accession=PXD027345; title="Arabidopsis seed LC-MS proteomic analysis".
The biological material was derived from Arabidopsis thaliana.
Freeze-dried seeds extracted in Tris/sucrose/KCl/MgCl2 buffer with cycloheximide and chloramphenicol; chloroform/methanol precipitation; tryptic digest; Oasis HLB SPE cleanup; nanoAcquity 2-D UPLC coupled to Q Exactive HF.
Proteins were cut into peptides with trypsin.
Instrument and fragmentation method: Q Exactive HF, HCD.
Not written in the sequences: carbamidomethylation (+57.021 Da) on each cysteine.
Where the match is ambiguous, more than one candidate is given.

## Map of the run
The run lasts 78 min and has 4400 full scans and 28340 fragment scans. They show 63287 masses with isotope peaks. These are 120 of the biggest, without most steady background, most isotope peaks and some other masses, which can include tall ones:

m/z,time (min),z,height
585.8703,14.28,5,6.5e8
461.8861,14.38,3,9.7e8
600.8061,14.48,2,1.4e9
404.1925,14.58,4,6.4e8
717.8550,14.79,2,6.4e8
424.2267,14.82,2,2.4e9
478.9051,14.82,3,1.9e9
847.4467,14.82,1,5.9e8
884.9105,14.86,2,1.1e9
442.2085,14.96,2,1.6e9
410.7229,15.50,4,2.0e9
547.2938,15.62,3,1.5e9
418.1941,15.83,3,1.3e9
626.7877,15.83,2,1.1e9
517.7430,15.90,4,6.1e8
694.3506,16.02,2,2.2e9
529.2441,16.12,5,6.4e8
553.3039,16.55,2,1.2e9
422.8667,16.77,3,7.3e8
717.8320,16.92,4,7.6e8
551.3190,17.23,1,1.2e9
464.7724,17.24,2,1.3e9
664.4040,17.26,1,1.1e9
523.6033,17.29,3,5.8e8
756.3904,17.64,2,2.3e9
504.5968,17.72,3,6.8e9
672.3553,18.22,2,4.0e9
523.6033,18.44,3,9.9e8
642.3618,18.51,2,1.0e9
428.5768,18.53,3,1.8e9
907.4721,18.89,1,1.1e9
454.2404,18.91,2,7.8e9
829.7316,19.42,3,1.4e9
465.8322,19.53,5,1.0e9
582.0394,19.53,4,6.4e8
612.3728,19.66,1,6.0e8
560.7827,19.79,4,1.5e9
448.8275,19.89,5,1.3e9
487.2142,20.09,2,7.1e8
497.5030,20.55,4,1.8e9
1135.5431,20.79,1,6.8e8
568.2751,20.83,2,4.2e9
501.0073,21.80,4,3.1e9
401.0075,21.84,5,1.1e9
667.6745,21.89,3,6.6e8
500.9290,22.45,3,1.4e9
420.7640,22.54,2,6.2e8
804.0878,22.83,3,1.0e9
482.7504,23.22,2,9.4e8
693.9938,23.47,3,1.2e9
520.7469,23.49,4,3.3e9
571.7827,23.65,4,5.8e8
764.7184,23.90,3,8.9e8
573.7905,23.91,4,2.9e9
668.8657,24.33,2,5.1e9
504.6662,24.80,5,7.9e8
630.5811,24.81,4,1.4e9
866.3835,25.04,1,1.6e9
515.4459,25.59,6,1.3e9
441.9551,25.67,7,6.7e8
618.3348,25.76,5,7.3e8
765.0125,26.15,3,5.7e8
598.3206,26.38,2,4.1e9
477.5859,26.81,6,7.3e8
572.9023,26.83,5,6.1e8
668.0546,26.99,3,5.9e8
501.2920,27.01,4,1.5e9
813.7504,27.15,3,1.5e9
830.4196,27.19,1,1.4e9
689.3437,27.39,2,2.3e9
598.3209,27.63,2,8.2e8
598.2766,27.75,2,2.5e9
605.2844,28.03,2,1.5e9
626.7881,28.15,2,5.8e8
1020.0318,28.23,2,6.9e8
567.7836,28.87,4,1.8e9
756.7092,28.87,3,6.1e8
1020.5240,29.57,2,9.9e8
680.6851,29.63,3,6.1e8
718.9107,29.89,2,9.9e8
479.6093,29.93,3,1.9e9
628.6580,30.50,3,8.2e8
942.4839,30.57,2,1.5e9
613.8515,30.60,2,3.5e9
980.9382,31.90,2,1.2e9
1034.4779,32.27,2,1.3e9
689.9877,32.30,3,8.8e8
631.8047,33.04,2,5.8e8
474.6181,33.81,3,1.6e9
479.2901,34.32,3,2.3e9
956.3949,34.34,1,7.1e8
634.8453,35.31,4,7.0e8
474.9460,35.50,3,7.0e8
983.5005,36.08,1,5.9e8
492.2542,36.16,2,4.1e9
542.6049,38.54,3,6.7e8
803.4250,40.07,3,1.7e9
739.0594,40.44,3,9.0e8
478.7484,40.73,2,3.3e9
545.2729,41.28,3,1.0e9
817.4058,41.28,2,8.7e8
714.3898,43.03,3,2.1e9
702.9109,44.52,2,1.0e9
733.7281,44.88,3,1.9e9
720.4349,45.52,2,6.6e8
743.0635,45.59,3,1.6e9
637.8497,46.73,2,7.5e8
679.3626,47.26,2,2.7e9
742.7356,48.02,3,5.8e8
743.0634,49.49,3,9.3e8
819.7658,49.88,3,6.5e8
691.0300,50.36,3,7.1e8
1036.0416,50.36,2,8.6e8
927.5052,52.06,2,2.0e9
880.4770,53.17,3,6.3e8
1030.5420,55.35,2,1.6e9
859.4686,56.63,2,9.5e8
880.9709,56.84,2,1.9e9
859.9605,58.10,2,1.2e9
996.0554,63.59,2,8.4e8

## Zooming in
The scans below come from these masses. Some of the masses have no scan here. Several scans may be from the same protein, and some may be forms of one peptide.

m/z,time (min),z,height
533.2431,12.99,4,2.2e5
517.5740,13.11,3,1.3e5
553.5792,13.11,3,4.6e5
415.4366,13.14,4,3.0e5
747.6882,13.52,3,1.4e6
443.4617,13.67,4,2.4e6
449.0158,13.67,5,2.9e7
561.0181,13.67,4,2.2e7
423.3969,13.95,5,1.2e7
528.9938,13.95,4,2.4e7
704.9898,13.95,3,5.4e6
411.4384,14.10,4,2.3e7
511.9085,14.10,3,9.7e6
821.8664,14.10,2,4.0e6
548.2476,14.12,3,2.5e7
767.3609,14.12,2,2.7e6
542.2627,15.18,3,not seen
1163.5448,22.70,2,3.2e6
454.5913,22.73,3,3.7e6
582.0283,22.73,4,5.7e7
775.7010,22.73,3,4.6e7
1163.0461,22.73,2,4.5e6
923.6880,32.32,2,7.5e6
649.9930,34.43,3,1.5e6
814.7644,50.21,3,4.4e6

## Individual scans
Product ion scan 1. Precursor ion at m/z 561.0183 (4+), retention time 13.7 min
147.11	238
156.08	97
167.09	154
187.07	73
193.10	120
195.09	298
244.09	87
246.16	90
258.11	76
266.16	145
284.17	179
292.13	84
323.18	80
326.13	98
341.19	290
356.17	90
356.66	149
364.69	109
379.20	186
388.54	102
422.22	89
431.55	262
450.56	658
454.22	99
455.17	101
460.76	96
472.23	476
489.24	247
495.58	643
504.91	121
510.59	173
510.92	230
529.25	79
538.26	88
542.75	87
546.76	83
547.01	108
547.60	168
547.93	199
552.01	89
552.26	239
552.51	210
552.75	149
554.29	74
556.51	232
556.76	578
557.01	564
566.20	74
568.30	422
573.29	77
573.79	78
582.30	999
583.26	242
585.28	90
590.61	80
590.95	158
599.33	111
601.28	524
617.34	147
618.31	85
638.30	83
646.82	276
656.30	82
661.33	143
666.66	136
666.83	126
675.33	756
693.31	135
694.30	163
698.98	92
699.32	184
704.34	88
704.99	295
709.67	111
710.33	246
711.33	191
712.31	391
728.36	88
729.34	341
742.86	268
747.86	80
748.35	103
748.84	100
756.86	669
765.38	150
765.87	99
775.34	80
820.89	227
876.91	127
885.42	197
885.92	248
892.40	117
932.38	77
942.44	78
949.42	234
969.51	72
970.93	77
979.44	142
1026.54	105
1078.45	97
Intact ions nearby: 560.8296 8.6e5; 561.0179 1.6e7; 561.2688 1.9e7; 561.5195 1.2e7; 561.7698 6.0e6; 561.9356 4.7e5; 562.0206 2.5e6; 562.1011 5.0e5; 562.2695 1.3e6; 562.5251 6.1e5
Labelled peaks:
m/z 147.11: y1
m/z 167.09: int GH-28
m/z 187.07: int GE
m/z 195.09: int GH
m/z 244.09: b3
m/z 258.11: int EQ
m/z 266.16: y2-18
m/z 284.17: y2
m/z 292.13: y5-18^2+
m/z 323.18: y3-18
m/z 326.13: int MGH
m/z 341.19: y3
m/z 356.17: y6-18^2+
m/z 356.66: y6-17^2+
m/z 364.69: b7^2+
m/z 388.54: b11^3+
m/z 431.55: b12^3+
m/z 450.56: b13^3+
m/z 454.22: y4-18
m/z 455.17: int EMGH
m/z 472.23: y4
m/z 504.91: b14^3+
m/z 546.76: y19^4+
m/z 547.01: y19^4+ iso1
m/z 547.60: b15^3+
m/z 547.93: b15^3+ iso1
m/z 556.51: parent-18^4+
m/z 556.76: parent-17^4+
m/z 557.01: parent-17^4+ iso1
m/z 573.29: b11-18^2+
m/z 573.79: b11-17^2+
m/z 582.30: b11^2+
m/z 583.26: y5-18
m/z 590.61: b16^3+
m/z 590.95: y15^3+
m/z 599.33: b6
m/z 601.28: y5
m/z 638.30: b12-17^2+
m/z 646.82: b12^2+
m/z 666.66: y17^3+
m/z 666.83: b13-17^2+
m/z 675.33: b13^2+
m/z 693.31: y12^2+
m/z 698.98: b19^3+
m/z 699.32: b19^3+ iso1
m/z 709.67: y18^3+
m/z 711.33: y6-18
m/z 712.31: y6-17
m/z 728.36: b7
m/z 729.34: y6
m/z 747.86: b14-18^2+
m/z 748.35: b14-17^2+
m/z 756.86: b14^2+
m/z 820.89: b15^2+
m/z 876.91: b16-17^2+
m/z 885.42: b16^2+
m/z 885.92: y15^2+
m/z 892.40: y7
m/z 932.38: y8-17
m/z 949.42: y8
m/z 969.51: b9
m/z 970.93: b18-17^2+
m/z 979.44: b18^2+
m/z 1026.54: b10
Peptide: GGEARKEQLGHEGYQEMGHK
Confidence: confident, 99%
Source protein: Em-like protein GEA1 (EM1, Q07187)

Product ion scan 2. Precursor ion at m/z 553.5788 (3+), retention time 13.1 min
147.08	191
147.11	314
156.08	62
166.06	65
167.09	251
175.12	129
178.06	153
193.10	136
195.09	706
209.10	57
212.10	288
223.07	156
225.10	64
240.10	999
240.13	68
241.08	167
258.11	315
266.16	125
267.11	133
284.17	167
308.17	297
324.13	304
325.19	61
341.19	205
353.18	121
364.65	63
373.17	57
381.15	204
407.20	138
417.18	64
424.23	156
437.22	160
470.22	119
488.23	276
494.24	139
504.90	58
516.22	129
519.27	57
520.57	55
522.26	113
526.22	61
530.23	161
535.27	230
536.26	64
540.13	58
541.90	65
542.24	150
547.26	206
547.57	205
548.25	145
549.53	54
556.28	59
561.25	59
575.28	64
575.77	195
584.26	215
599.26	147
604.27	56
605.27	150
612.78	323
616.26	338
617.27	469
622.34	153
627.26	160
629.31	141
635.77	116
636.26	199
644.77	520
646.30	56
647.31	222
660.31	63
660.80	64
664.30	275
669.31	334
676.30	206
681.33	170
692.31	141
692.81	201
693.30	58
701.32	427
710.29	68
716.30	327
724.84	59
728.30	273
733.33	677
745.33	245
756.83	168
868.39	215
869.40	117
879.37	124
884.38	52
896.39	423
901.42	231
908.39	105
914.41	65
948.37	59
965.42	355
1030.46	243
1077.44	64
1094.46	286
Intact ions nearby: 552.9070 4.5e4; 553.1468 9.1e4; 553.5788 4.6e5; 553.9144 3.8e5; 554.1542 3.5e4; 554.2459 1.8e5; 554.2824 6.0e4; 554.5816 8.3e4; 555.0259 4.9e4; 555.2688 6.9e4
Relative to scan 1, the neutral mass is about 582.33 Da lighter. Shared peaks include scan 1's y1, y2 and y3.
Labelled peaks:
m/z 147.11: y1
m/z 167.09: int GH-28
m/z 195.09: int GH
m/z 240.10: b2-18
m/z 241.08: b2-17
m/z 258.11: b2
m/z 266.16: y2-18
m/z 267.11: int HE
m/z 284.17: y2
m/z 308.17: int LGH
m/z 324.13: int GHE
m/z 341.19: y3
m/z 353.18: b3-18
m/z 364.65: y6-17^2+
m/z 373.17: y6^2+
m/z 381.15: int GHEG
m/z 424.23: y4-64
m/z 437.22: int LGHE
m/z 470.22: y4-18
m/z 488.23: y4
m/z 547.26: b5-18
m/z 547.57: parent-18^3+
m/z 548.25: b5-17
m/z 584.26: y10-64^2+
m/z 599.26: y5-18
m/z 612.78: y11-64^2+
m/z 616.26: y10^2+
m/z 617.27: y5
m/z 635.77: y11-18^2+
m/z 636.26: y11-17^2+
m/z 644.77: y11^2+
m/z 669.31: y12-64^2+
m/z 676.30: b6-18
m/z 681.33: y6-64
m/z 692.31: y12-18^2+
m/z 692.81: y12-17^2+
m/z 701.32: y12^2+
m/z 728.30: y6-17
m/z 733.33: b7-18
m/z 745.33: y6
m/z 756.83: y13-17^2+
m/z 896.39: b8-18
m/z 901.42: y8-64
m/z 908.39: y7
m/z 914.41: b8
m/z 948.37: y8-17
m/z 965.42: y8
m/z 1030.46: y9-64
m/z 1077.44: y9-17
m/z 1094.46: y9
Peptide: EQLGHEGYQEM[+15.9949]GHK
Confidence: confident, 99%
Source protein: Em-like protein GEA1 (EM1, Q07187)

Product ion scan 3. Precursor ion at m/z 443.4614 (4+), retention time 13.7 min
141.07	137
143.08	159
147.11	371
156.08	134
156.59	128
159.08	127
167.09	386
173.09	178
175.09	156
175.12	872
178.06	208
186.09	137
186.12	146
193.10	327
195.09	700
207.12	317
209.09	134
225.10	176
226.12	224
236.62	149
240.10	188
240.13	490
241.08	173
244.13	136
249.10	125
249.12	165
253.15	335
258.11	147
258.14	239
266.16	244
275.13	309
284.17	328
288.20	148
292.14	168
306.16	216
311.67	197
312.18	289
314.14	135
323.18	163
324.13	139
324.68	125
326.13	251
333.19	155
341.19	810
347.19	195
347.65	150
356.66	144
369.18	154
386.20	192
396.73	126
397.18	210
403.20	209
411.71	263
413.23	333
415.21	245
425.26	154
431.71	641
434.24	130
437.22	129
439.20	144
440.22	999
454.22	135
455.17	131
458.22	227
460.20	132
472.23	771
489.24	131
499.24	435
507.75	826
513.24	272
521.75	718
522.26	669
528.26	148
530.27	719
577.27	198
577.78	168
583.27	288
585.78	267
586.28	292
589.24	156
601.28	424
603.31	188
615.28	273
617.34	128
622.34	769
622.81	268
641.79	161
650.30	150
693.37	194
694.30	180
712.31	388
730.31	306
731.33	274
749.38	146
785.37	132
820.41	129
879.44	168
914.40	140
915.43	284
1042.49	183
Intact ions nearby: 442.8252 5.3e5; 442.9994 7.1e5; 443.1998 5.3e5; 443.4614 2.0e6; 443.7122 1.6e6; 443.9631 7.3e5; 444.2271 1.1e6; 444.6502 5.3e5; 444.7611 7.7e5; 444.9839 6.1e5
Relative to scan 1, this peptide measures about 470.23 Da lighter. Shared peaks include that scan's y1, y2, y3, y4 and y5. Shifted by that mass, divided by the ion's charge: that scan's b11^2+ to 347.19 (b6^2+ here), b12^2+ to 411.71 (b7^2+ here), b13^2+ to 440.22 (b8^2+ here), b14^2+ to 521.75 (b9^2+ here), b15^2+ to 585.78 (b10^2+ here).
Labelled peaks:
m/z 147.11: y1
m/z 236.62: y4^2+
m/z 240.13: b2-18
m/z 258.14: b2
m/z 266.16: y2-18
m/z 284.17: y2
m/z 292.14: y5-18^2+
m/z 323.18: y3-18
m/z 324.13: int GHE
m/z 326.13: int MGH
m/z 341.19: y3
m/z 347.19: b6^2+
m/z 356.66: y6-17^2+
m/z 369.18: b3-17
m/z 386.20: b3
m/z 403.20: b7-17^2+
m/z 411.71: b7^2+
m/z 431.71: b8-17^2+
m/z 439.20: parent-17^4+
m/z 440.22: b8^2+
m/z 454.22: y4-18
m/z 472.23: y4
m/z 513.24: b9-17^2+
m/z 521.75: b9^2+
m/z 577.27: b10-17^2+
m/z 583.27: y5-18
m/z 585.78: b10^2+
m/z 586.28: b10^2+ iso1
m/z 601.28: y5
m/z 641.79: b11-17^2+
m/z 650.30: b11^2+
m/z 693.37: b6
m/z 712.31: y6-17
m/z 879.44: b8
m/z 1042.49: b9
Peptide: KEQLGHEGYQEMGHK
Confidence: confident, 99%
Source protein: Em-like protein GEA1 (EM1, Q07187)

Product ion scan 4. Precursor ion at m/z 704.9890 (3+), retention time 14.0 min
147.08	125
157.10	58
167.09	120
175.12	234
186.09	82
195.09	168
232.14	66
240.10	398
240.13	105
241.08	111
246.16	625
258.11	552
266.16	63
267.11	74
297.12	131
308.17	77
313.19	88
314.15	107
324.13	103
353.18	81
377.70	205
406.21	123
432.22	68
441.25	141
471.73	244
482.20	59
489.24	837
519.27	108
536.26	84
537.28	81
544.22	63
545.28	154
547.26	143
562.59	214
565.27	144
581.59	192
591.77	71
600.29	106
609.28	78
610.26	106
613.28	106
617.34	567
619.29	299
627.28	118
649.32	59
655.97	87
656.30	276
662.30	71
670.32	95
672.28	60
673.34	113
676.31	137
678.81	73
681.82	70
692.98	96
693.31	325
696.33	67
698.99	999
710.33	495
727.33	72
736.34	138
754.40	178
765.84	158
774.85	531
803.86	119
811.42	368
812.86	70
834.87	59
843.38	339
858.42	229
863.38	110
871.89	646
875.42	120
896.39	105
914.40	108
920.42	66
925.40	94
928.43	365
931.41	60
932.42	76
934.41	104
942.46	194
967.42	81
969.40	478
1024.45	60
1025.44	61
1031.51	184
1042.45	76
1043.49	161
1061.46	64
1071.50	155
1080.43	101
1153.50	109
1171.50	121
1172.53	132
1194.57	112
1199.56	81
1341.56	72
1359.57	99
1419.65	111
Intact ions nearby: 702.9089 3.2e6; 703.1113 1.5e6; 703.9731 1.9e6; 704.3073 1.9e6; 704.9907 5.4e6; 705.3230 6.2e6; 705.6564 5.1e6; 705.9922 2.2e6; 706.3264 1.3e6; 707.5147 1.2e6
Relative to scan 2, this peptide measures about 454.23 Da heavier. Recurring here: scan 2's b2 and b8. Moved by the same mass, divided by the ion's charge: scan 2's y4 to 942.46 (y9 here), y5 to 1071.50 (y10 here), y6 to 1199.56 (y11 here), y6^2+ to 600.29 (y11^2+ here), y8 to 1419.65 (y13 here).
Labelled peaks:
m/z 167.09: int GH-28
m/z 175.12: y1
m/z 195.09: int GH
m/z 240.10: b2-18
m/z 241.08: b2-17
m/z 246.16: y2
m/z 258.11: b2
m/z 266.16: int HK
m/z 267.11: int HE
m/z 308.17: int LGH
m/z 324.13: int GHE
m/z 353.18: b3-18
m/z 377.70: y7^2+
m/z 406.21: y8^2+
m/z 432.22: y4
m/z 471.73: y9^2+
m/z 489.24: y5
m/z 536.26: y10^2+
m/z 537.28: a5
m/z 547.26: b5-18
m/z 565.27: b5
m/z 581.59: y16^3+
m/z 591.77: y11-17^2+
m/z 600.29: y11^2+
m/z 617.34: y6
m/z 619.29: y17^3+
m/z 676.31: b6-18
m/z 681.82: y12^2+
m/z 698.99: parent-18^3+
m/z 710.33: y13^2+
m/z 754.40: y7
m/z 765.84: y14-18^2+
m/z 774.85: y14^2+
m/z 803.86: b14-18^2+
m/z 811.42: y8
m/z 812.86: b14^2+
m/z 834.87: y15-17^2+
m/z 843.38: y15^2+
m/z 863.38: y16-17^2+
m/z 871.89: y16^2+
m/z 896.39: b8-18
m/z 914.40: b8
m/z 925.40: b17-18^2+
m/z 928.43: y17^2+
m/z 934.41: b17^2+
m/z 942.46: y9
m/z 1024.45: b9-18
m/z 1025.44: b9-17
m/z 1042.45: b9
m/z 1071.50: y10
m/z 1153.50: b10-18
m/z 1171.50: b10
m/z 1199.56: y11
m/z 1341.56: b12-18
m/z 1359.57: b12
m/z 1419.65: y13
Peptide: EQLGHEGYQEMGHKGGEAR
Confidence: confident, 99%
Source protein: Em-like protein GEA1 (EM1, Q07187)

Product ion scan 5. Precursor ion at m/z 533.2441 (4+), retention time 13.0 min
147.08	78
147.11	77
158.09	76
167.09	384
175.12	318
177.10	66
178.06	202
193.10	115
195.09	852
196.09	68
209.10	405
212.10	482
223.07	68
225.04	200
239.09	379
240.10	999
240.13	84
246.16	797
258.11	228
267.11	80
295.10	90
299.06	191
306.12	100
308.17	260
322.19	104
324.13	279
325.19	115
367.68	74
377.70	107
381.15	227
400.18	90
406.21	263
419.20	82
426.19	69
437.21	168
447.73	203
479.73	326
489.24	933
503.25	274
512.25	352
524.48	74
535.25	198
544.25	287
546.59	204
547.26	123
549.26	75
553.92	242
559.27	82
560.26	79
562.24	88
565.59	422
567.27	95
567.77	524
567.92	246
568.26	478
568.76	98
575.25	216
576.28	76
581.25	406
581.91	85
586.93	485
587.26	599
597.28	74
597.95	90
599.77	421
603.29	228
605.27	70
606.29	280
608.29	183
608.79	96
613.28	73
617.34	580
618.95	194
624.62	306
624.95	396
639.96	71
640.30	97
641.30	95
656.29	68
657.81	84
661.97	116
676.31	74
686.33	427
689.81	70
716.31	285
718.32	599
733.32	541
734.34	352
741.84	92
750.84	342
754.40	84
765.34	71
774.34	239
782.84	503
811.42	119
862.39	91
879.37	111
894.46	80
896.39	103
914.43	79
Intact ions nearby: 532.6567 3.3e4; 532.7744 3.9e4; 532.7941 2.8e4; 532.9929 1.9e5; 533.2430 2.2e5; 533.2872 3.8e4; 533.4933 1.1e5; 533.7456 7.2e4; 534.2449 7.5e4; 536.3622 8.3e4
Labelled peaks:
m/z 158.09: y1-17
m/z 175.12: y1
m/z 240.10: b2-18
m/z 246.16: y2
m/z 258.11: b2
m/z 306.12: int GHE-18
m/z 324.13: int GHE
m/z 377.70: y7^2+
m/z 381.15: int GHEG
m/z 406.21: y8^2+
m/z 437.21: int LGHE
m/z 447.73: y9-64^2+
m/z 479.73: y9^2+
m/z 489.24: y5
m/z 512.25: y10-64^2+
m/z 535.25: y10-18^2+
m/z 544.25: y10^2+
m/z 547.26: b5-18
m/z 567.92: y15^3+
m/z 568.26: y15^3+ iso1
m/z 576.28: y11-64^2+
m/z 586.93: y16^3+
m/z 587.26: y16^3+ iso1
m/z 599.77: y11-17^2+
m/z 608.29: y11^2+
m/z 617.34: y6
m/z 624.62: y17^3+
m/z 624.95: y17^3+ iso1
m/z 657.81: y12-64^2+
m/z 676.31: b6-18
m/z 686.33: y13-64^2+
m/z 689.81: y12^2+
m/z 718.32: y13^2+
m/z 733.32: b7-18
m/z 750.84: y14-64^2+
m/z 754.40: y7
m/z 774.34: y14-17^2+
m/z 782.84: y14^2+
m/z 811.42: y8
m/z 896.39: b8-18
Peptide: EQLGHEGYQEM[+15.9949]GHKGGEAR via the M+1 peak
Confidence: confident, 99%
Source protein: Em-like protein GEA1 (EM1, Q07187)

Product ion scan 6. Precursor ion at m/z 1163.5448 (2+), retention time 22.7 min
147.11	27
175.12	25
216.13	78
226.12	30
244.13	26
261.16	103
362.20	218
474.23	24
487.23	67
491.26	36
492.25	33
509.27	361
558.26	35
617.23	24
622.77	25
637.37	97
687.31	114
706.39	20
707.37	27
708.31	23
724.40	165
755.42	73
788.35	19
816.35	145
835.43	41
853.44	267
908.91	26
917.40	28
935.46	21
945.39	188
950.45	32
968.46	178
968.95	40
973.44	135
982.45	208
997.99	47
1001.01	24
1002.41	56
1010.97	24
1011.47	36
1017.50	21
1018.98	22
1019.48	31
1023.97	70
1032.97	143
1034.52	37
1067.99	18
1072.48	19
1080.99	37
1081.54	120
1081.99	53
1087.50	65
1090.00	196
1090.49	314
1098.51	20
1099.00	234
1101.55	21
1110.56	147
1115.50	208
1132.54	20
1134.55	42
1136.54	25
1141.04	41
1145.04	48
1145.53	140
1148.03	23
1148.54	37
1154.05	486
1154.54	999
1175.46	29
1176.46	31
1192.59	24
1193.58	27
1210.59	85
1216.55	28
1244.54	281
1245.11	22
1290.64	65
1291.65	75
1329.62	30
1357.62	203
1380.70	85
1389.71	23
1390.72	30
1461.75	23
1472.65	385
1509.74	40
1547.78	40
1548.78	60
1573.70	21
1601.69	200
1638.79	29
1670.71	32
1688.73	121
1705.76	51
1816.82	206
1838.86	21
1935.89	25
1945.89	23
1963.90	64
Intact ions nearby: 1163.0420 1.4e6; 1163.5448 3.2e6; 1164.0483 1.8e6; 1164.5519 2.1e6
Labelled peaks:
m/z 147.11: y1
m/z 216.13: int SK
m/z 244.13: y2-17
m/z 261.16: y2
m/z 362.20: y3
m/z 487.23: b5
m/z 491.26: y4-18
m/z 492.25: y4-17
m/z 509.27: y4
m/z 558.26: b6
m/z 622.77: b12^2+
m/z 637.37: y5
m/z 687.31: b7
m/z 706.39: y6-18
m/z 707.37: y6-17
m/z 724.40: y6
m/z 788.35: a8
m/z 816.35: b8
m/z 835.43: y7-18
m/z 853.44: y7
m/z 908.91: b17^2+
m/z 917.40: a9
m/z 945.39: b9
m/z 950.45: y8-18
m/z 968.46: y8
m/z 973.44: b18-18^2+
m/z 982.45: b18^2+
m/z 997.99: y17^2+
m/z 1002.41: b10
m/z 1023.97: b19-18^2+
m/z 1032.97: b19^2+
m/z 1080.99: b20-18^2+
m/z 1087.50: a11
m/z 1090.00: b20^2+
m/z 1090.49: b20^2+ iso1
m/z 1115.50: b11
m/z 1154.05: parent-18^2+
m/z 1154.54: parent-17^2+
m/z 1192.59: y10-18
m/z 1193.58: y10-17
m/z 1210.59: y10
m/z 1216.55: a12
m/z 1244.54: b12
m/z 1329.62: a13
m/z 1357.62: b13
m/z 1380.70: y12
m/z 1472.65: b14
m/z 1509.74: y13
m/z 1573.70: a15
m/z 1601.69: b15
m/z 1638.79: y14
m/z 1670.71: b16-18
m/z 1688.73: b16
m/z 1816.82: b17
m/z 1838.86: y16
m/z 1935.89: a18
m/z 1945.89: b18-18
m/z 1963.90: b18
Peptide: SGGERAEEEGIEIDESKFTNK via the M+1 peak
Confidence: confident, 99%
Source protein: Em-like protein GEA1 (EM1, Q07187)

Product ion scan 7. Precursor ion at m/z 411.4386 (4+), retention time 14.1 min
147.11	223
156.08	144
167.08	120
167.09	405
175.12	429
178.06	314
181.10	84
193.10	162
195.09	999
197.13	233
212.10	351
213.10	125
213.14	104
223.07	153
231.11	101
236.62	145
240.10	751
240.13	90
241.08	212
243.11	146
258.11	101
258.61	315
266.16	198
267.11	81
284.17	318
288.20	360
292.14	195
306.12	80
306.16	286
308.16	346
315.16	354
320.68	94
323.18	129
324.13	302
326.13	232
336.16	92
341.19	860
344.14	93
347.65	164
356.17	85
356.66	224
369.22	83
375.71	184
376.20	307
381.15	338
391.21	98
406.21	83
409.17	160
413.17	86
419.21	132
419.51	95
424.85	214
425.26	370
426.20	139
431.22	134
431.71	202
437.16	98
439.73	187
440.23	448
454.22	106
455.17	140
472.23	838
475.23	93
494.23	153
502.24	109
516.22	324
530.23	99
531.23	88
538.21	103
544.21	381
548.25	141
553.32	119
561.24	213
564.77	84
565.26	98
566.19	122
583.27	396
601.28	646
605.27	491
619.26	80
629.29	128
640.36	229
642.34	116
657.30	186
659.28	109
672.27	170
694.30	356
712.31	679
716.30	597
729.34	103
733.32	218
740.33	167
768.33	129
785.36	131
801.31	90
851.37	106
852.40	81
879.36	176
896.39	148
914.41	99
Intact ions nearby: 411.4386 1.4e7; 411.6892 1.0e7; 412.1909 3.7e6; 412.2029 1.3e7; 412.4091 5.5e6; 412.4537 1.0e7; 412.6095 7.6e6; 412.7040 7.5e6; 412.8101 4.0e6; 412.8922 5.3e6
Against scan 2, this peptide measures about 15.99 Da lighter. Shared peaks include scan 2's b2, b8, y1, y2 and y3. Moved by the same mass: scan 2's y4 to 472.23, y5 to 601.28, y6 to 729.34.
Labelled peaks:
m/z 147.11: y1
m/z 236.62: y4^2+
m/z 240.10: b2-18
m/z 241.08: b2-17
m/z 258.11: b2
m/z 266.16: y2-18
m/z 284.17: y2
m/z 292.14: y5-18^2+
m/z 306.12: int GHE-18
m/z 323.18: y3-18
m/z 324.13: int GHE
m/z 326.13: int MGH
m/z 341.19: y3
m/z 356.17: y6-18^2+
m/z 356.66: y6-17^2+
m/z 381.15: int GHEG
m/z 424.85: y11^3+
m/z 454.22: y4-18
m/z 455.17: int EMGH
m/z 472.23: y4
m/z 548.25: b5-17
m/z 583.27: y5-18
m/z 601.28: y5
m/z 712.31: y6-17
m/z 729.34: y6
m/z 733.32: b7-18
m/z 896.39: b8-18
m/z 914.41: b8
Peptide: EQLGHEGYQEMGHK
Confidence: confident, 99%
Source protein: Em-like protein GEA1 (EM1, Q07187)

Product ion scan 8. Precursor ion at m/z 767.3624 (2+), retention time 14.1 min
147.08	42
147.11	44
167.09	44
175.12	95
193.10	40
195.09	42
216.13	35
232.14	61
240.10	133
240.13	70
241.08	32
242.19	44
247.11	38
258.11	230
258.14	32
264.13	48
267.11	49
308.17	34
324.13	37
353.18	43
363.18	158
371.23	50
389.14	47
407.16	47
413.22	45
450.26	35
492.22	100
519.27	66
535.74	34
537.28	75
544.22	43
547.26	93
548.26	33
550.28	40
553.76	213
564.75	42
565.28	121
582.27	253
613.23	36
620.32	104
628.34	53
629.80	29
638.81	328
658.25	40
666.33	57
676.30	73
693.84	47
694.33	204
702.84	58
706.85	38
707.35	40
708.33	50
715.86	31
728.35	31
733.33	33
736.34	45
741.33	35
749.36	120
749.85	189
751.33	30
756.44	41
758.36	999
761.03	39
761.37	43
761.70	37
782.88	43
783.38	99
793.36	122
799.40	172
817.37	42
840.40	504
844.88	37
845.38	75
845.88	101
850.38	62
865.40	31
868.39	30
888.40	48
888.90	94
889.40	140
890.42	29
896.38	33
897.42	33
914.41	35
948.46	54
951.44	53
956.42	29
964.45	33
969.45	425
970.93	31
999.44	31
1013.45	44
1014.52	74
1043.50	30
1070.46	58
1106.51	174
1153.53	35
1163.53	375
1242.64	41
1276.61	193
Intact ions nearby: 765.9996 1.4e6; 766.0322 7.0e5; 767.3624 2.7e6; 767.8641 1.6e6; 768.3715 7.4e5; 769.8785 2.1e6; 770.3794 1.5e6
Labelled peaks:
m/z 167.09: int GH-28
m/z 175.12: y1
m/z 195.09: int GH
m/z 232.14: y2
m/z 240.10: b2-18
m/z 240.13: int KE-18
m/z 241.08: b2-17
m/z 258.11: b2
m/z 258.14: int KE
m/z 267.11: int HE
m/z 308.17: int LGH
m/z 324.13: int GHE
m/z 353.18: b3-18
m/z 363.18: y3
m/z 492.22: y4
m/z 537.28: a5
m/z 547.26: b5-18
m/z 553.76: y9^2+
m/z 565.28: b5
m/z 582.27: y10^2+
m/z 620.32: y5
m/z 629.80: y11-18^2+
m/z 638.81: y11^2+
m/z 676.30: b6-18
m/z 693.84: y12-18^2+
m/z 702.84: y12^2+
m/z 733.33: b7-18
m/z 758.36: parent-18^2+
m/z 783.38: y6
m/z 840.40: y7
m/z 896.38: b8-18
m/z 951.44: y8-18
m/z 969.45: y8
m/z 1106.51: y9
m/z 1153.53: b10-18
m/z 1163.53: y10
m/z 1276.61: y11
Peptide: EQLGHEGYKEMGR
Confidence: confident, 99%
Source protein: Em-like protein GEA1 (EM1, Q07187)
Apparently also in the isolation window: QYDISKPHDTTTK (2+), giving y1 147.11, b3 407.16, y4 450.26, y7 799.40, y9 1014.52, y11 1242.64

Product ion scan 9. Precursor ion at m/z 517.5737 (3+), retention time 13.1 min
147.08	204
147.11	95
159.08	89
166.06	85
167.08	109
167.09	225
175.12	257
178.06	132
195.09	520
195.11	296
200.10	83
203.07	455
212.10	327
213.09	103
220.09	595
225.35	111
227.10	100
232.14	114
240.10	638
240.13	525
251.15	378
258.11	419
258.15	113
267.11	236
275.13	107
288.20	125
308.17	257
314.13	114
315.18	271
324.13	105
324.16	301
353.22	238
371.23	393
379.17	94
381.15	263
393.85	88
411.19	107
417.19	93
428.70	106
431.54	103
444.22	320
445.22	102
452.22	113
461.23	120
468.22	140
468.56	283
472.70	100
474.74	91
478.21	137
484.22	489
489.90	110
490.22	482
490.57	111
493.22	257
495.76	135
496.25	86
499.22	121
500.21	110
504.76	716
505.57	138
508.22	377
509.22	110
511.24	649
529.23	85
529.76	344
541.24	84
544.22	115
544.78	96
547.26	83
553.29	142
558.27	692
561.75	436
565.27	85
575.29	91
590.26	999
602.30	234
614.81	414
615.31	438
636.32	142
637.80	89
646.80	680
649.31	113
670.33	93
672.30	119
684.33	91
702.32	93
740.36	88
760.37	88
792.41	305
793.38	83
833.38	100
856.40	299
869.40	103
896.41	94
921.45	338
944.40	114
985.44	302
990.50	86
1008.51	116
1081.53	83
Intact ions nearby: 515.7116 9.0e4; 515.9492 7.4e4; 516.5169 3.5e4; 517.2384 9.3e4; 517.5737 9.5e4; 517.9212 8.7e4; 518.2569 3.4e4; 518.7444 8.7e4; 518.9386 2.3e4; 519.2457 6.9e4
Labelled peaks:
m/z 175.12: y1
m/z 232.14: y2
m/z 240.10: b2-18
m/z 258.11: b2
m/z 308.17: int LGH
m/z 315.18: y3-64
m/z 379.17: y3
m/z 381.15: int GHEG
m/z 393.85: y10^3+
m/z 411.19: b4-17
m/z 428.70: y7^2+
m/z 431.54: y11^3+
m/z 444.22: y4-64
m/z 484.22: y8-18^2+
m/z 493.22: y8^2+
m/z 508.22: y4
m/z 511.24: parent-18^3+
m/z 529.76: y9-64^2+
m/z 547.26: b5-18
m/z 558.27: y10-64^2+
m/z 561.75: y9^2+
m/z 565.27: b5
m/z 590.26: y10^2+
m/z 614.81: y11-64^2+
m/z 615.31: y11-64^2+ iso1
m/z 636.32: y5
m/z 637.80: y11-18^2+
m/z 646.80: y11^2+
m/z 702.32: y12-17^2+
m/z 856.40: y7
m/z 921.45: y8-64
m/z 985.44: y8
Peptide: EQLGHEGYKEM[+15.9949]GR via the M+1 peak
Confidence: confident, 99%
Source protein: Em-like protein GEA1 (EM1, Q07187)

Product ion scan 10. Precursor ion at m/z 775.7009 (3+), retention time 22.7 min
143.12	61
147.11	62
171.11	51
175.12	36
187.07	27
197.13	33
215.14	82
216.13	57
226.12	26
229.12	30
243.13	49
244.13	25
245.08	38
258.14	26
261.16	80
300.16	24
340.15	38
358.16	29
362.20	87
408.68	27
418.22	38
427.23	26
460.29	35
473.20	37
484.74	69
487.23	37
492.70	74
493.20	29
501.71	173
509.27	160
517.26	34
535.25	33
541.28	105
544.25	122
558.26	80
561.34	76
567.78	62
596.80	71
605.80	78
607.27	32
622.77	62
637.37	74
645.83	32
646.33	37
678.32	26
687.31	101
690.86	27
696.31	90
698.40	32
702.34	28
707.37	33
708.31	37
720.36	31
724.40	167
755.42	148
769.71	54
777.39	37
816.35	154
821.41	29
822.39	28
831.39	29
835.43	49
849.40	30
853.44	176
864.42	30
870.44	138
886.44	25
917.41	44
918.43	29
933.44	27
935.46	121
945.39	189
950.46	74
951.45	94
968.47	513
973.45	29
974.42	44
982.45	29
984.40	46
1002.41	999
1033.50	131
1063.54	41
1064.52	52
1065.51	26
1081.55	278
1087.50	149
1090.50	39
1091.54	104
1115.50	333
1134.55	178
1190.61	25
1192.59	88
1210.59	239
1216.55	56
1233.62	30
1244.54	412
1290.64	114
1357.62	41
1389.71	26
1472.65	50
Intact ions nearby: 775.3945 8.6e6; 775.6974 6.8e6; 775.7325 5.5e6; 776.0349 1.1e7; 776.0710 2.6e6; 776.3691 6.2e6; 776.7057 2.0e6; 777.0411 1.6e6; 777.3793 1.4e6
Labelled peaks:
m/z 143.12: int GI-28
m/z 147.11: y1
m/z 171.11: int GI
m/z 187.07: int GE
m/z 215.14: int IE-28
m/z 216.13: int SK
m/z 229.12: int ID
m/z 243.13: int IE
m/z 244.13: y2-17
m/z 245.08: int DE
m/z 261.16: y2
m/z 300.16: int EGI
m/z 340.15: int EID-18
m/z 358.16: int EID
m/z 362.20: y3
m/z 408.68: b8^2+
m/z 418.22: y7-18^2+
m/z 427.23: y7^2+
m/z 473.20: b9^2+
m/z 484.74: y8^2+
m/z 487.23: b5
m/z 492.70: b10-18^2+
m/z 493.20: b10-17^2+
m/z 501.71: b10^2+
m/z 509.27: y4
m/z 541.28: y9^2+
m/z 596.80: y10-18^2+
m/z 605.80: y10^2+
m/z 622.77: b12^2+
m/z 637.37: y5
m/z 687.31: b7
m/z 690.86: y12^2+
m/z 707.37: y6-17
m/z 724.40: y6
m/z 816.35: b8
m/z 835.43: y7-18
m/z 853.44: y7
m/z 945.39: b9
m/z 950.46: y8-18
m/z 951.45: y8-17
m/z 968.47: y8
m/z 973.45: b18-18^2+
m/z 974.42: a10
m/z 982.45: b18^2+
m/z 984.40: b10-18
m/z 1002.41: b10
m/z 1063.54: y9-18
m/z 1064.52: y9-17
m/z 1081.55: y9
m/z 1087.50: a11
m/z 1115.50: b11
m/z 1192.59: y10-18
m/z 1210.59: y10
m/z 1216.55: a12
m/z 1244.54: b12
m/z 1357.62: b13
m/z 1472.65: b14
Peptide: SGGERAEEEGIEIDESKFTNK
Confidence: confident, 99%
Source protein: Em-like protein GEA1 (EM1, Q07187)

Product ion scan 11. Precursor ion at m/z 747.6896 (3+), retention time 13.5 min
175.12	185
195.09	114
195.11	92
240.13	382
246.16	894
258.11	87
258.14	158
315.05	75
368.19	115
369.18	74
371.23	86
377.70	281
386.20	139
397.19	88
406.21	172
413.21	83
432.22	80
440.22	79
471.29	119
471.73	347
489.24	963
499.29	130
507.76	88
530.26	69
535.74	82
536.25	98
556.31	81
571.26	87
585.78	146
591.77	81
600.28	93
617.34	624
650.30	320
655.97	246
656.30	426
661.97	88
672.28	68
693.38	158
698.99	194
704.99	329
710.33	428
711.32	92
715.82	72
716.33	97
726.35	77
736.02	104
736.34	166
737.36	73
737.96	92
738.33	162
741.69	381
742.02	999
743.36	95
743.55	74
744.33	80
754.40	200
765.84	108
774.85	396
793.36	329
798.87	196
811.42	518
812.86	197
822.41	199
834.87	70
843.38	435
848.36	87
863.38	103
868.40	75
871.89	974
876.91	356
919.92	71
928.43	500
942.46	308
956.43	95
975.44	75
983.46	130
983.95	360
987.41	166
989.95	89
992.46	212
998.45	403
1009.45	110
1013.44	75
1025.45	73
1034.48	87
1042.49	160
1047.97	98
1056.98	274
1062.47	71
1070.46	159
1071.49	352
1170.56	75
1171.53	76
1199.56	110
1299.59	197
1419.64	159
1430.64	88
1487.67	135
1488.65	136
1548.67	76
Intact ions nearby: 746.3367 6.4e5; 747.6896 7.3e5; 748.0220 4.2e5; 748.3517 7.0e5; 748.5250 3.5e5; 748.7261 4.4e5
Compared with scan 4, the neutral mass is about 128.10 Da heavier. Shared peaks include scan 4's y11, y11^2+, y13, y13^2+, y14^2+, y15^2+, y16^2+ and y17^2+. Moved by the same mass: that scan's b2 to 386.20 (b3 here), b8 to 1042.49 (b9 here), b9 to 1170.56 (b10 here), b10 to 1299.59 (b11 here), b12 to 1487.67 (b13 here).
Labelled peaks:
m/z 175.12: y1
m/z 195.09: int GH
m/z 240.13: b2-18
m/z 246.16: y2
m/z 258.11: int EQ
m/z 258.14: b2
m/z 368.19: b3-18
m/z 369.18: b3-17
m/z 377.70: y7^2+
m/z 386.20: b3
m/z 406.21: y8^2+
m/z 432.22: y4
m/z 440.22: b8^2+
m/z 471.29: a4
m/z 471.73: y9^2+
m/z 489.24: y5
m/z 499.29: b4
m/z 536.25: y10^2+
m/z 556.31: b5
m/z 585.78: b10^2+
m/z 591.77: y11-17^2+
m/z 600.28: y11^2+
m/z 617.34: y6
m/z 650.30: b11^2+
m/z 661.97: y18^3+
m/z 704.99: y19^3+
m/z 710.33: y13^2+
m/z 715.82: b12^2+
m/z 716.33: b12^2+ iso1
m/z 741.69: parent-18^3+
m/z 742.02: parent-17^3+
m/z 744.33: b13^2+
m/z 754.40: y7
m/z 765.84: y14-18^2+
m/z 774.85: y14^2+
m/z 811.42: y8
m/z 812.86: b14^2+
m/z 822.41: b7
m/z 834.87: y15-17^2+
m/z 843.38: y15^2+
m/z 868.40: b15-17^2+
m/z 871.89: y16^2+
m/z 876.91: b15^2+
m/z 919.92: y17-17^2+
m/z 928.43: y17^2+
m/z 942.46: y9
m/z 983.46: y18-18^2+
m/z 983.95: y18-17^2+
m/z 992.46: y18^2+
m/z 998.45: b18^2+
m/z 1042.49: b9
m/z 1047.97: y19-18^2+
m/z 1056.98: y19^2+
m/z 1071.49: y10
m/z 1170.56: b10
m/z 1199.56: y11
m/z 1299.59: b11
m/z 1419.64: y13
m/z 1430.64: b12
m/z 1487.67: b13
m/z 1548.67: y14
Peptide: KEQLGHEGYQEMGHKGGEAR
Confidence: confident, 99%
Source protein: Em-like protein GEA1 (EM1, Q07187)

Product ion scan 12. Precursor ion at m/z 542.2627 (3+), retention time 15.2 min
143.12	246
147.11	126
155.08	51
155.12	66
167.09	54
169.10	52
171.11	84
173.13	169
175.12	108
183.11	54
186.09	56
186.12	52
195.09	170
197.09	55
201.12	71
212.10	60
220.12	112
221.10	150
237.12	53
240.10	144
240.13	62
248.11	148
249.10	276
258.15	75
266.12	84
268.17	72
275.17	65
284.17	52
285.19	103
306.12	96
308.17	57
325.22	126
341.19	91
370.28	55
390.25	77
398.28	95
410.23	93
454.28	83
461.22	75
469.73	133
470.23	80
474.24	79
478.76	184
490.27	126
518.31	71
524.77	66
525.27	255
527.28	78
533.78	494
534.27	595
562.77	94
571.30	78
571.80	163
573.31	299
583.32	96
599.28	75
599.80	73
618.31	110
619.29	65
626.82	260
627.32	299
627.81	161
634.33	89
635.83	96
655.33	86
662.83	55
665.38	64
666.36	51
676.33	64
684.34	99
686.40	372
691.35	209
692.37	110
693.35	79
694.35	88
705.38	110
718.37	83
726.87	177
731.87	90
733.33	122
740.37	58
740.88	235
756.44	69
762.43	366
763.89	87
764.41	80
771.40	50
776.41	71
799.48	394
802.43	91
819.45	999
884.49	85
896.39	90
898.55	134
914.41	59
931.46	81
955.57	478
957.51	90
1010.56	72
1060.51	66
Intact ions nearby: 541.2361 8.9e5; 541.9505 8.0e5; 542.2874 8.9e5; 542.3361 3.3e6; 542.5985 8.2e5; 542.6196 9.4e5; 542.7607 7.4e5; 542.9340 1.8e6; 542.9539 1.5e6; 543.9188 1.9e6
Labelled peaks:
m/z 147.11: y1
m/z 240.10: b2-18
m/z 284.17: y2
m/z 341.19: y3
m/z 454.28: y4
m/z 583.32: y5
m/z 599.28: y10^2+
m/z 619.29: y11-17^2+
m/z 684.34: y12^2+
m/z 694.35: y6-17
m/z 733.33: b7-18
m/z 896.39: b8-18
m/z 914.41: b8
m/z 931.46: y8
m/z 1060.51: y9
Peptide: EQLGHEGYQEIGHK
Confidence: probable, 90%
Source protein: Em-like protein GEA1 (EM1, Q07187)

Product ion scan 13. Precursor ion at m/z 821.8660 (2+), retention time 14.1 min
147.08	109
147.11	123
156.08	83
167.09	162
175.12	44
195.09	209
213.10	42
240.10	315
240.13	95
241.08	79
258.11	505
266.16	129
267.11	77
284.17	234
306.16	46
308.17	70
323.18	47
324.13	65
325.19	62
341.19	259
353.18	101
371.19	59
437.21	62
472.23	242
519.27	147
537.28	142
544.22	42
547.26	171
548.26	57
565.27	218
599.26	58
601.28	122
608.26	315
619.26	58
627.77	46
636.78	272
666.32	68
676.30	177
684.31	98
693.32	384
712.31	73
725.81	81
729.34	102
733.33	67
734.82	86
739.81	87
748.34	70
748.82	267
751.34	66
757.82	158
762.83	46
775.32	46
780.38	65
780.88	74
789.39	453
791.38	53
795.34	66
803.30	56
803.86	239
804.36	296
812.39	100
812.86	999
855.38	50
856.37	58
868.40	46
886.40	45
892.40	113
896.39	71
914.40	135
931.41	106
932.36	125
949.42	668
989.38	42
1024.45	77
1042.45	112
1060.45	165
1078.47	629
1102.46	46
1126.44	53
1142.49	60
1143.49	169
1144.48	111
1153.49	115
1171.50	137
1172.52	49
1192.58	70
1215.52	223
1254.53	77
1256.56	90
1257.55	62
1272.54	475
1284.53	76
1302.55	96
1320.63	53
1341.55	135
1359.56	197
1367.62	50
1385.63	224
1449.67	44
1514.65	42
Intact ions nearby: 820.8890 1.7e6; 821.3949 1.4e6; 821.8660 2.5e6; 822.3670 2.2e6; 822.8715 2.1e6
Same neutral mass as scan 7, at another charge and at about the same time. Recurring here: scan 7's b2, b8, y1, y2, y3, y4, y5 and y6.
Labelled peaks:
m/z 147.11: y1
m/z 167.09: int GH-28
m/z 195.09: int GH
m/z 240.10: b2-18
m/z 241.08: b2-17
m/z 258.11: b2
m/z 266.16: y2-18
m/z 267.11: int HE
m/z 284.17: y2
m/z 308.17: int LGH
m/z 323.18: y3-18
m/z 324.13: int GHE
m/z 341.19: y3
m/z 353.18: b3-18
m/z 371.19: b3
m/z 437.21: int LGHE
m/z 472.23: y4
m/z 537.28: a5
m/z 547.26: b5-18
m/z 565.27: b5
m/z 599.26: y10-18^2+
m/z 601.28: y5
m/z 608.26: y10^2+
m/z 627.77: y11-18^2+
m/z 636.78: y11^2+
m/z 676.30: b6-18
m/z 684.31: y12-18^2+
m/z 693.32: y12^2+
m/z 712.31: y6-17
m/z 729.34: y6
m/z 733.33: b7-18
m/z 739.81: b13-18^2+
m/z 748.34: y13-18^2+
m/z 751.34: b7
m/z 812.86: parent-18^2+
m/z 886.40: a8
m/z 892.40: y7
m/z 896.39: b8-18
m/z 914.40: b8
m/z 931.41: y8-18
m/z 949.42: y8
m/z 1024.45: b9-18
m/z 1042.45: b9
m/z 1060.45: y9-18
m/z 1078.47: y9
m/z 1153.49: b10-18
m/z 1171.50: b10
m/z 1215.52: y10
m/z 1254.53: y11-18
m/z 1272.54: y11
m/z 1284.53: b11-18
m/z 1302.55: b11
m/z 1341.55: b12-18
m/z 1359.56: b12
m/z 1367.62: y12-18
m/z 1385.63: y12
Peptide: EQLGHEGYQEMGHK
Confidence: confident, 99%
Source protein: Em-like protein GEA1 (EM1, Q07187)

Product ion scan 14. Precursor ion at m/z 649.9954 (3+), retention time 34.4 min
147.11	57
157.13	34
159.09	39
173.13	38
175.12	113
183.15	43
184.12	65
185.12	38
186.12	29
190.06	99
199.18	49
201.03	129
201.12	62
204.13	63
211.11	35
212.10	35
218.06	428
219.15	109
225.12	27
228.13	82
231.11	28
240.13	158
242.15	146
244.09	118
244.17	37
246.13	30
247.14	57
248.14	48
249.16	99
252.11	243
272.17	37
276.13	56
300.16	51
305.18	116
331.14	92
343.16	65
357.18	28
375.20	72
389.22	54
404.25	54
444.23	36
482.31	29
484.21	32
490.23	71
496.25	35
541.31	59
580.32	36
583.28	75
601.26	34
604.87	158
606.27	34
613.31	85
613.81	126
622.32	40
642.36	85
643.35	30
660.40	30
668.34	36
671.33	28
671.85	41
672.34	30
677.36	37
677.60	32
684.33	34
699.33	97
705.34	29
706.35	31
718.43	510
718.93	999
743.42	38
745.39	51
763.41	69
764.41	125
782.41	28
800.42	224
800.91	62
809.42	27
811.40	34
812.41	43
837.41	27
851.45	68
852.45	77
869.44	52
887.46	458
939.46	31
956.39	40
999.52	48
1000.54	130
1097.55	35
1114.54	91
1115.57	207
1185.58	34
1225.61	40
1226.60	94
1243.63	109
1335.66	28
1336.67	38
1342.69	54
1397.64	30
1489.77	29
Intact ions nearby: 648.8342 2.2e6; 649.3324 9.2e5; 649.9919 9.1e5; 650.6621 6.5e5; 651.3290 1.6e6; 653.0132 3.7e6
Labelled peaks:
m/z 147.11: y1
m/z 186.12: y2-18
m/z 190.06: a2
m/z 204.13: y2
m/z 218.06: b2
m/z 305.18: y3
m/z 331.14: b3
m/z 343.16: int VQD
m/z 357.18: int QDI
m/z 375.20: int QFV
m/z 389.22: int LQF
m/z 404.25: y4
m/z 444.23: y9^2+
m/z 490.23: int FVQD
m/z 541.31: y5
m/z 606.27: b5
m/z 613.31: y12-18^2+
m/z 613.81: y12-17^2+
m/z 622.32: y12^2+
m/z 642.36: y6
m/z 671.85: y13^2+
m/z 705.34: b6
m/z 745.39: y14^2+
m/z 782.41: y8-18
m/z 800.42: y8
m/z 800.91: y15-17^2+
m/z 809.42: y15^2+
m/z 869.44: y9-18
m/z 887.46: y9
m/z 1000.54: y10
m/z 1097.55: y11-18
m/z 1115.57: y11
m/z 1225.61: y12-18
m/z 1226.60: y12-17
m/z 1243.63: y12
m/z 1342.69: y13
m/z 1489.77: y14
Peptide: GCLQFVQDISGTTHVTGK
Confidence: confident, 99%
Source protein: Superoxide dismutase [Cu-Zn] 3 (CSD3, Q9FK60)

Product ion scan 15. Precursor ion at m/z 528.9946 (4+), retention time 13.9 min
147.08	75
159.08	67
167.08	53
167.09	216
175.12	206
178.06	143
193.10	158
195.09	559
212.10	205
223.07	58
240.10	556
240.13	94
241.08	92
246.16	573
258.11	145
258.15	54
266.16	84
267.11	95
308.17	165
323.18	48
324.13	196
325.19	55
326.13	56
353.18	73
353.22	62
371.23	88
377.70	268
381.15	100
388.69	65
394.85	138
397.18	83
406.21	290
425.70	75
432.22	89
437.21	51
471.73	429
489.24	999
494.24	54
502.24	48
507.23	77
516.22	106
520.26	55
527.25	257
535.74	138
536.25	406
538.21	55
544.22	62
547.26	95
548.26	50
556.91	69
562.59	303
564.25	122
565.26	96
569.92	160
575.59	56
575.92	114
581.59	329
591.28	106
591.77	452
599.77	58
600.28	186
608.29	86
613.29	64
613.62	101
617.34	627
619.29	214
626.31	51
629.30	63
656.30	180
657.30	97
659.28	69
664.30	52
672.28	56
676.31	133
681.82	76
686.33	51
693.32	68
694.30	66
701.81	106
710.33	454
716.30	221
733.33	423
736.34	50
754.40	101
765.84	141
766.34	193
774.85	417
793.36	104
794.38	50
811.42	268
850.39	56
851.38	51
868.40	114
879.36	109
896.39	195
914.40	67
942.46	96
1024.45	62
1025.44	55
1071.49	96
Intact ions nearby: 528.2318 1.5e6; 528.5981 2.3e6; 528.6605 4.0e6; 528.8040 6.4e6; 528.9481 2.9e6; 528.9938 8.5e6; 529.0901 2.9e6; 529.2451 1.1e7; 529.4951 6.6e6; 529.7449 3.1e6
Same neutral mass as scan 4, at another charge and at about the same time. Shared peaks include that scan's y10, y10^2+, y11^2+, y12^2+, y13^2+, y14^2+, y16^3+ and y17^3+.
Labelled peaks:
m/z 167.09: int GH-28
m/z 175.12: y1
m/z 195.09: int GH
m/z 240.10: b2-18
m/z 241.08: b2-17
m/z 246.16: y2
m/z 258.11: b2
m/z 266.16: int HK
m/z 267.11: int HE
m/z 323.18: int GHK
m/z 324.13: int GHE
m/z 326.13: int MGH
m/z 353.18: b3-18
m/z 377.70: y7^2+
m/z 381.15: int GHEG
m/z 406.21: y8^2+
m/z 432.22: y4
m/z 437.21: int LGHE
m/z 471.73: y9^2+
m/z 489.24: y5
m/z 527.25: y10-18^2+
m/z 536.25: y10^2+
m/z 547.26: b5-18
m/z 562.59: y15^3+
m/z 581.59: y16^3+
m/z 591.28: y11-18^2+
m/z 591.77: y11-17^2+
m/z 600.28: y11^2+
m/z 617.34: y6
m/z 619.29: y17^3+
m/z 676.31: b6-18
m/z 681.82: y12^2+
m/z 701.81: y13-17^2+
m/z 710.33: y13^2+
m/z 733.33: b7-18
m/z 754.40: y7
m/z 765.84: y14-18^2+
m/z 766.34: y14-17^2+
m/z 774.85: y14^2+
m/z 811.42: y8
m/z 896.39: b8-18
m/z 914.40: b8
m/z 942.46: y9
m/z 1024.45: b9-18
m/z 1025.44: b9-17
m/z 1071.49: y10
Peptide: EQLGHEGYQEMGHKGGEAR
Confidence: confident, 99%
Source protein: Em-like protein GEA1 (EM1, Q07187)

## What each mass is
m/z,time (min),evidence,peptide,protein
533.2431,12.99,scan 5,EQLGHEGYQEM[+15.9949]GHKGGEAR via the M+1 peak,EM1
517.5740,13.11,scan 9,EQLGHEGYKEM[+15.9949]GR via the M+1 peak,EM1
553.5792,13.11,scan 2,EQLGHEGYQEM[+15.9949]GHK,EM1
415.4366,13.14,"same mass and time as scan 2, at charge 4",EQLGHEGYQEM[+15.9949]GHK,EM1
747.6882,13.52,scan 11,KEQLGHEGYQEMGHKGGEAR,EM1
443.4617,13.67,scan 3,KEQLGHEGYQEMGHK,EM1
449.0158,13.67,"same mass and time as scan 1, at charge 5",GGEARKEQLGHEGYQEMGHK,EM1
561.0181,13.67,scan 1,GGEARKEQLGHEGYQEMGHK,EM1
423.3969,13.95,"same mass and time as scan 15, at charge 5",EQLGHEGYQEMGHKGGEAR,EM1
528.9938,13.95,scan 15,EQLGHEGYQEMGHKGGEAR,EM1
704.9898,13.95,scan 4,EQLGHEGYQEMGHKGGEAR,EM1
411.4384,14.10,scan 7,EQLGHEGYQEMGHK,EM1
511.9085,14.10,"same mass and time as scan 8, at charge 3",EQLGHEGYKEMGR,EM1
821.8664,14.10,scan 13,EQLGHEGYQEMGHK,EM1
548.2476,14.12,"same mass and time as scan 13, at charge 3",EQLGHEGYQEMGHK,EM1
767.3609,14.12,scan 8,EQLGHEGYKEMGR,EM1
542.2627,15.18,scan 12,EQLGHEGYQEIGHK,EM1
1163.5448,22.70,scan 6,SGGERAEEEGIEIDESKFTNK via the M+1 peak,EM1
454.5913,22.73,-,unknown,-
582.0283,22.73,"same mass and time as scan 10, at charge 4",SGGERAEEEGIEIDESKFTNK,EM1
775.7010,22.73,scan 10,SGGERAEEEGIEIDESKFTNK,EM1
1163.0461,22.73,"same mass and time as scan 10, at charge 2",SGGERAEEEGIEIDESKFTNK,EM1
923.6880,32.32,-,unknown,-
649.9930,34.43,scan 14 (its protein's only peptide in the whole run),GCLQFVQDISGTTHVTGK,CSD3 (rests on one peptide)
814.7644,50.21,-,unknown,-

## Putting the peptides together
- Scans 1, 2, 3, 4, 5, 6, 7, 8, 9, 10, 11, 12, 13 and 15: 8 peptides of Em-like protein GEA1 (EM1, Q07187). These scans cover residues 50-88, 110-122 and 132-152 of its 152 residues.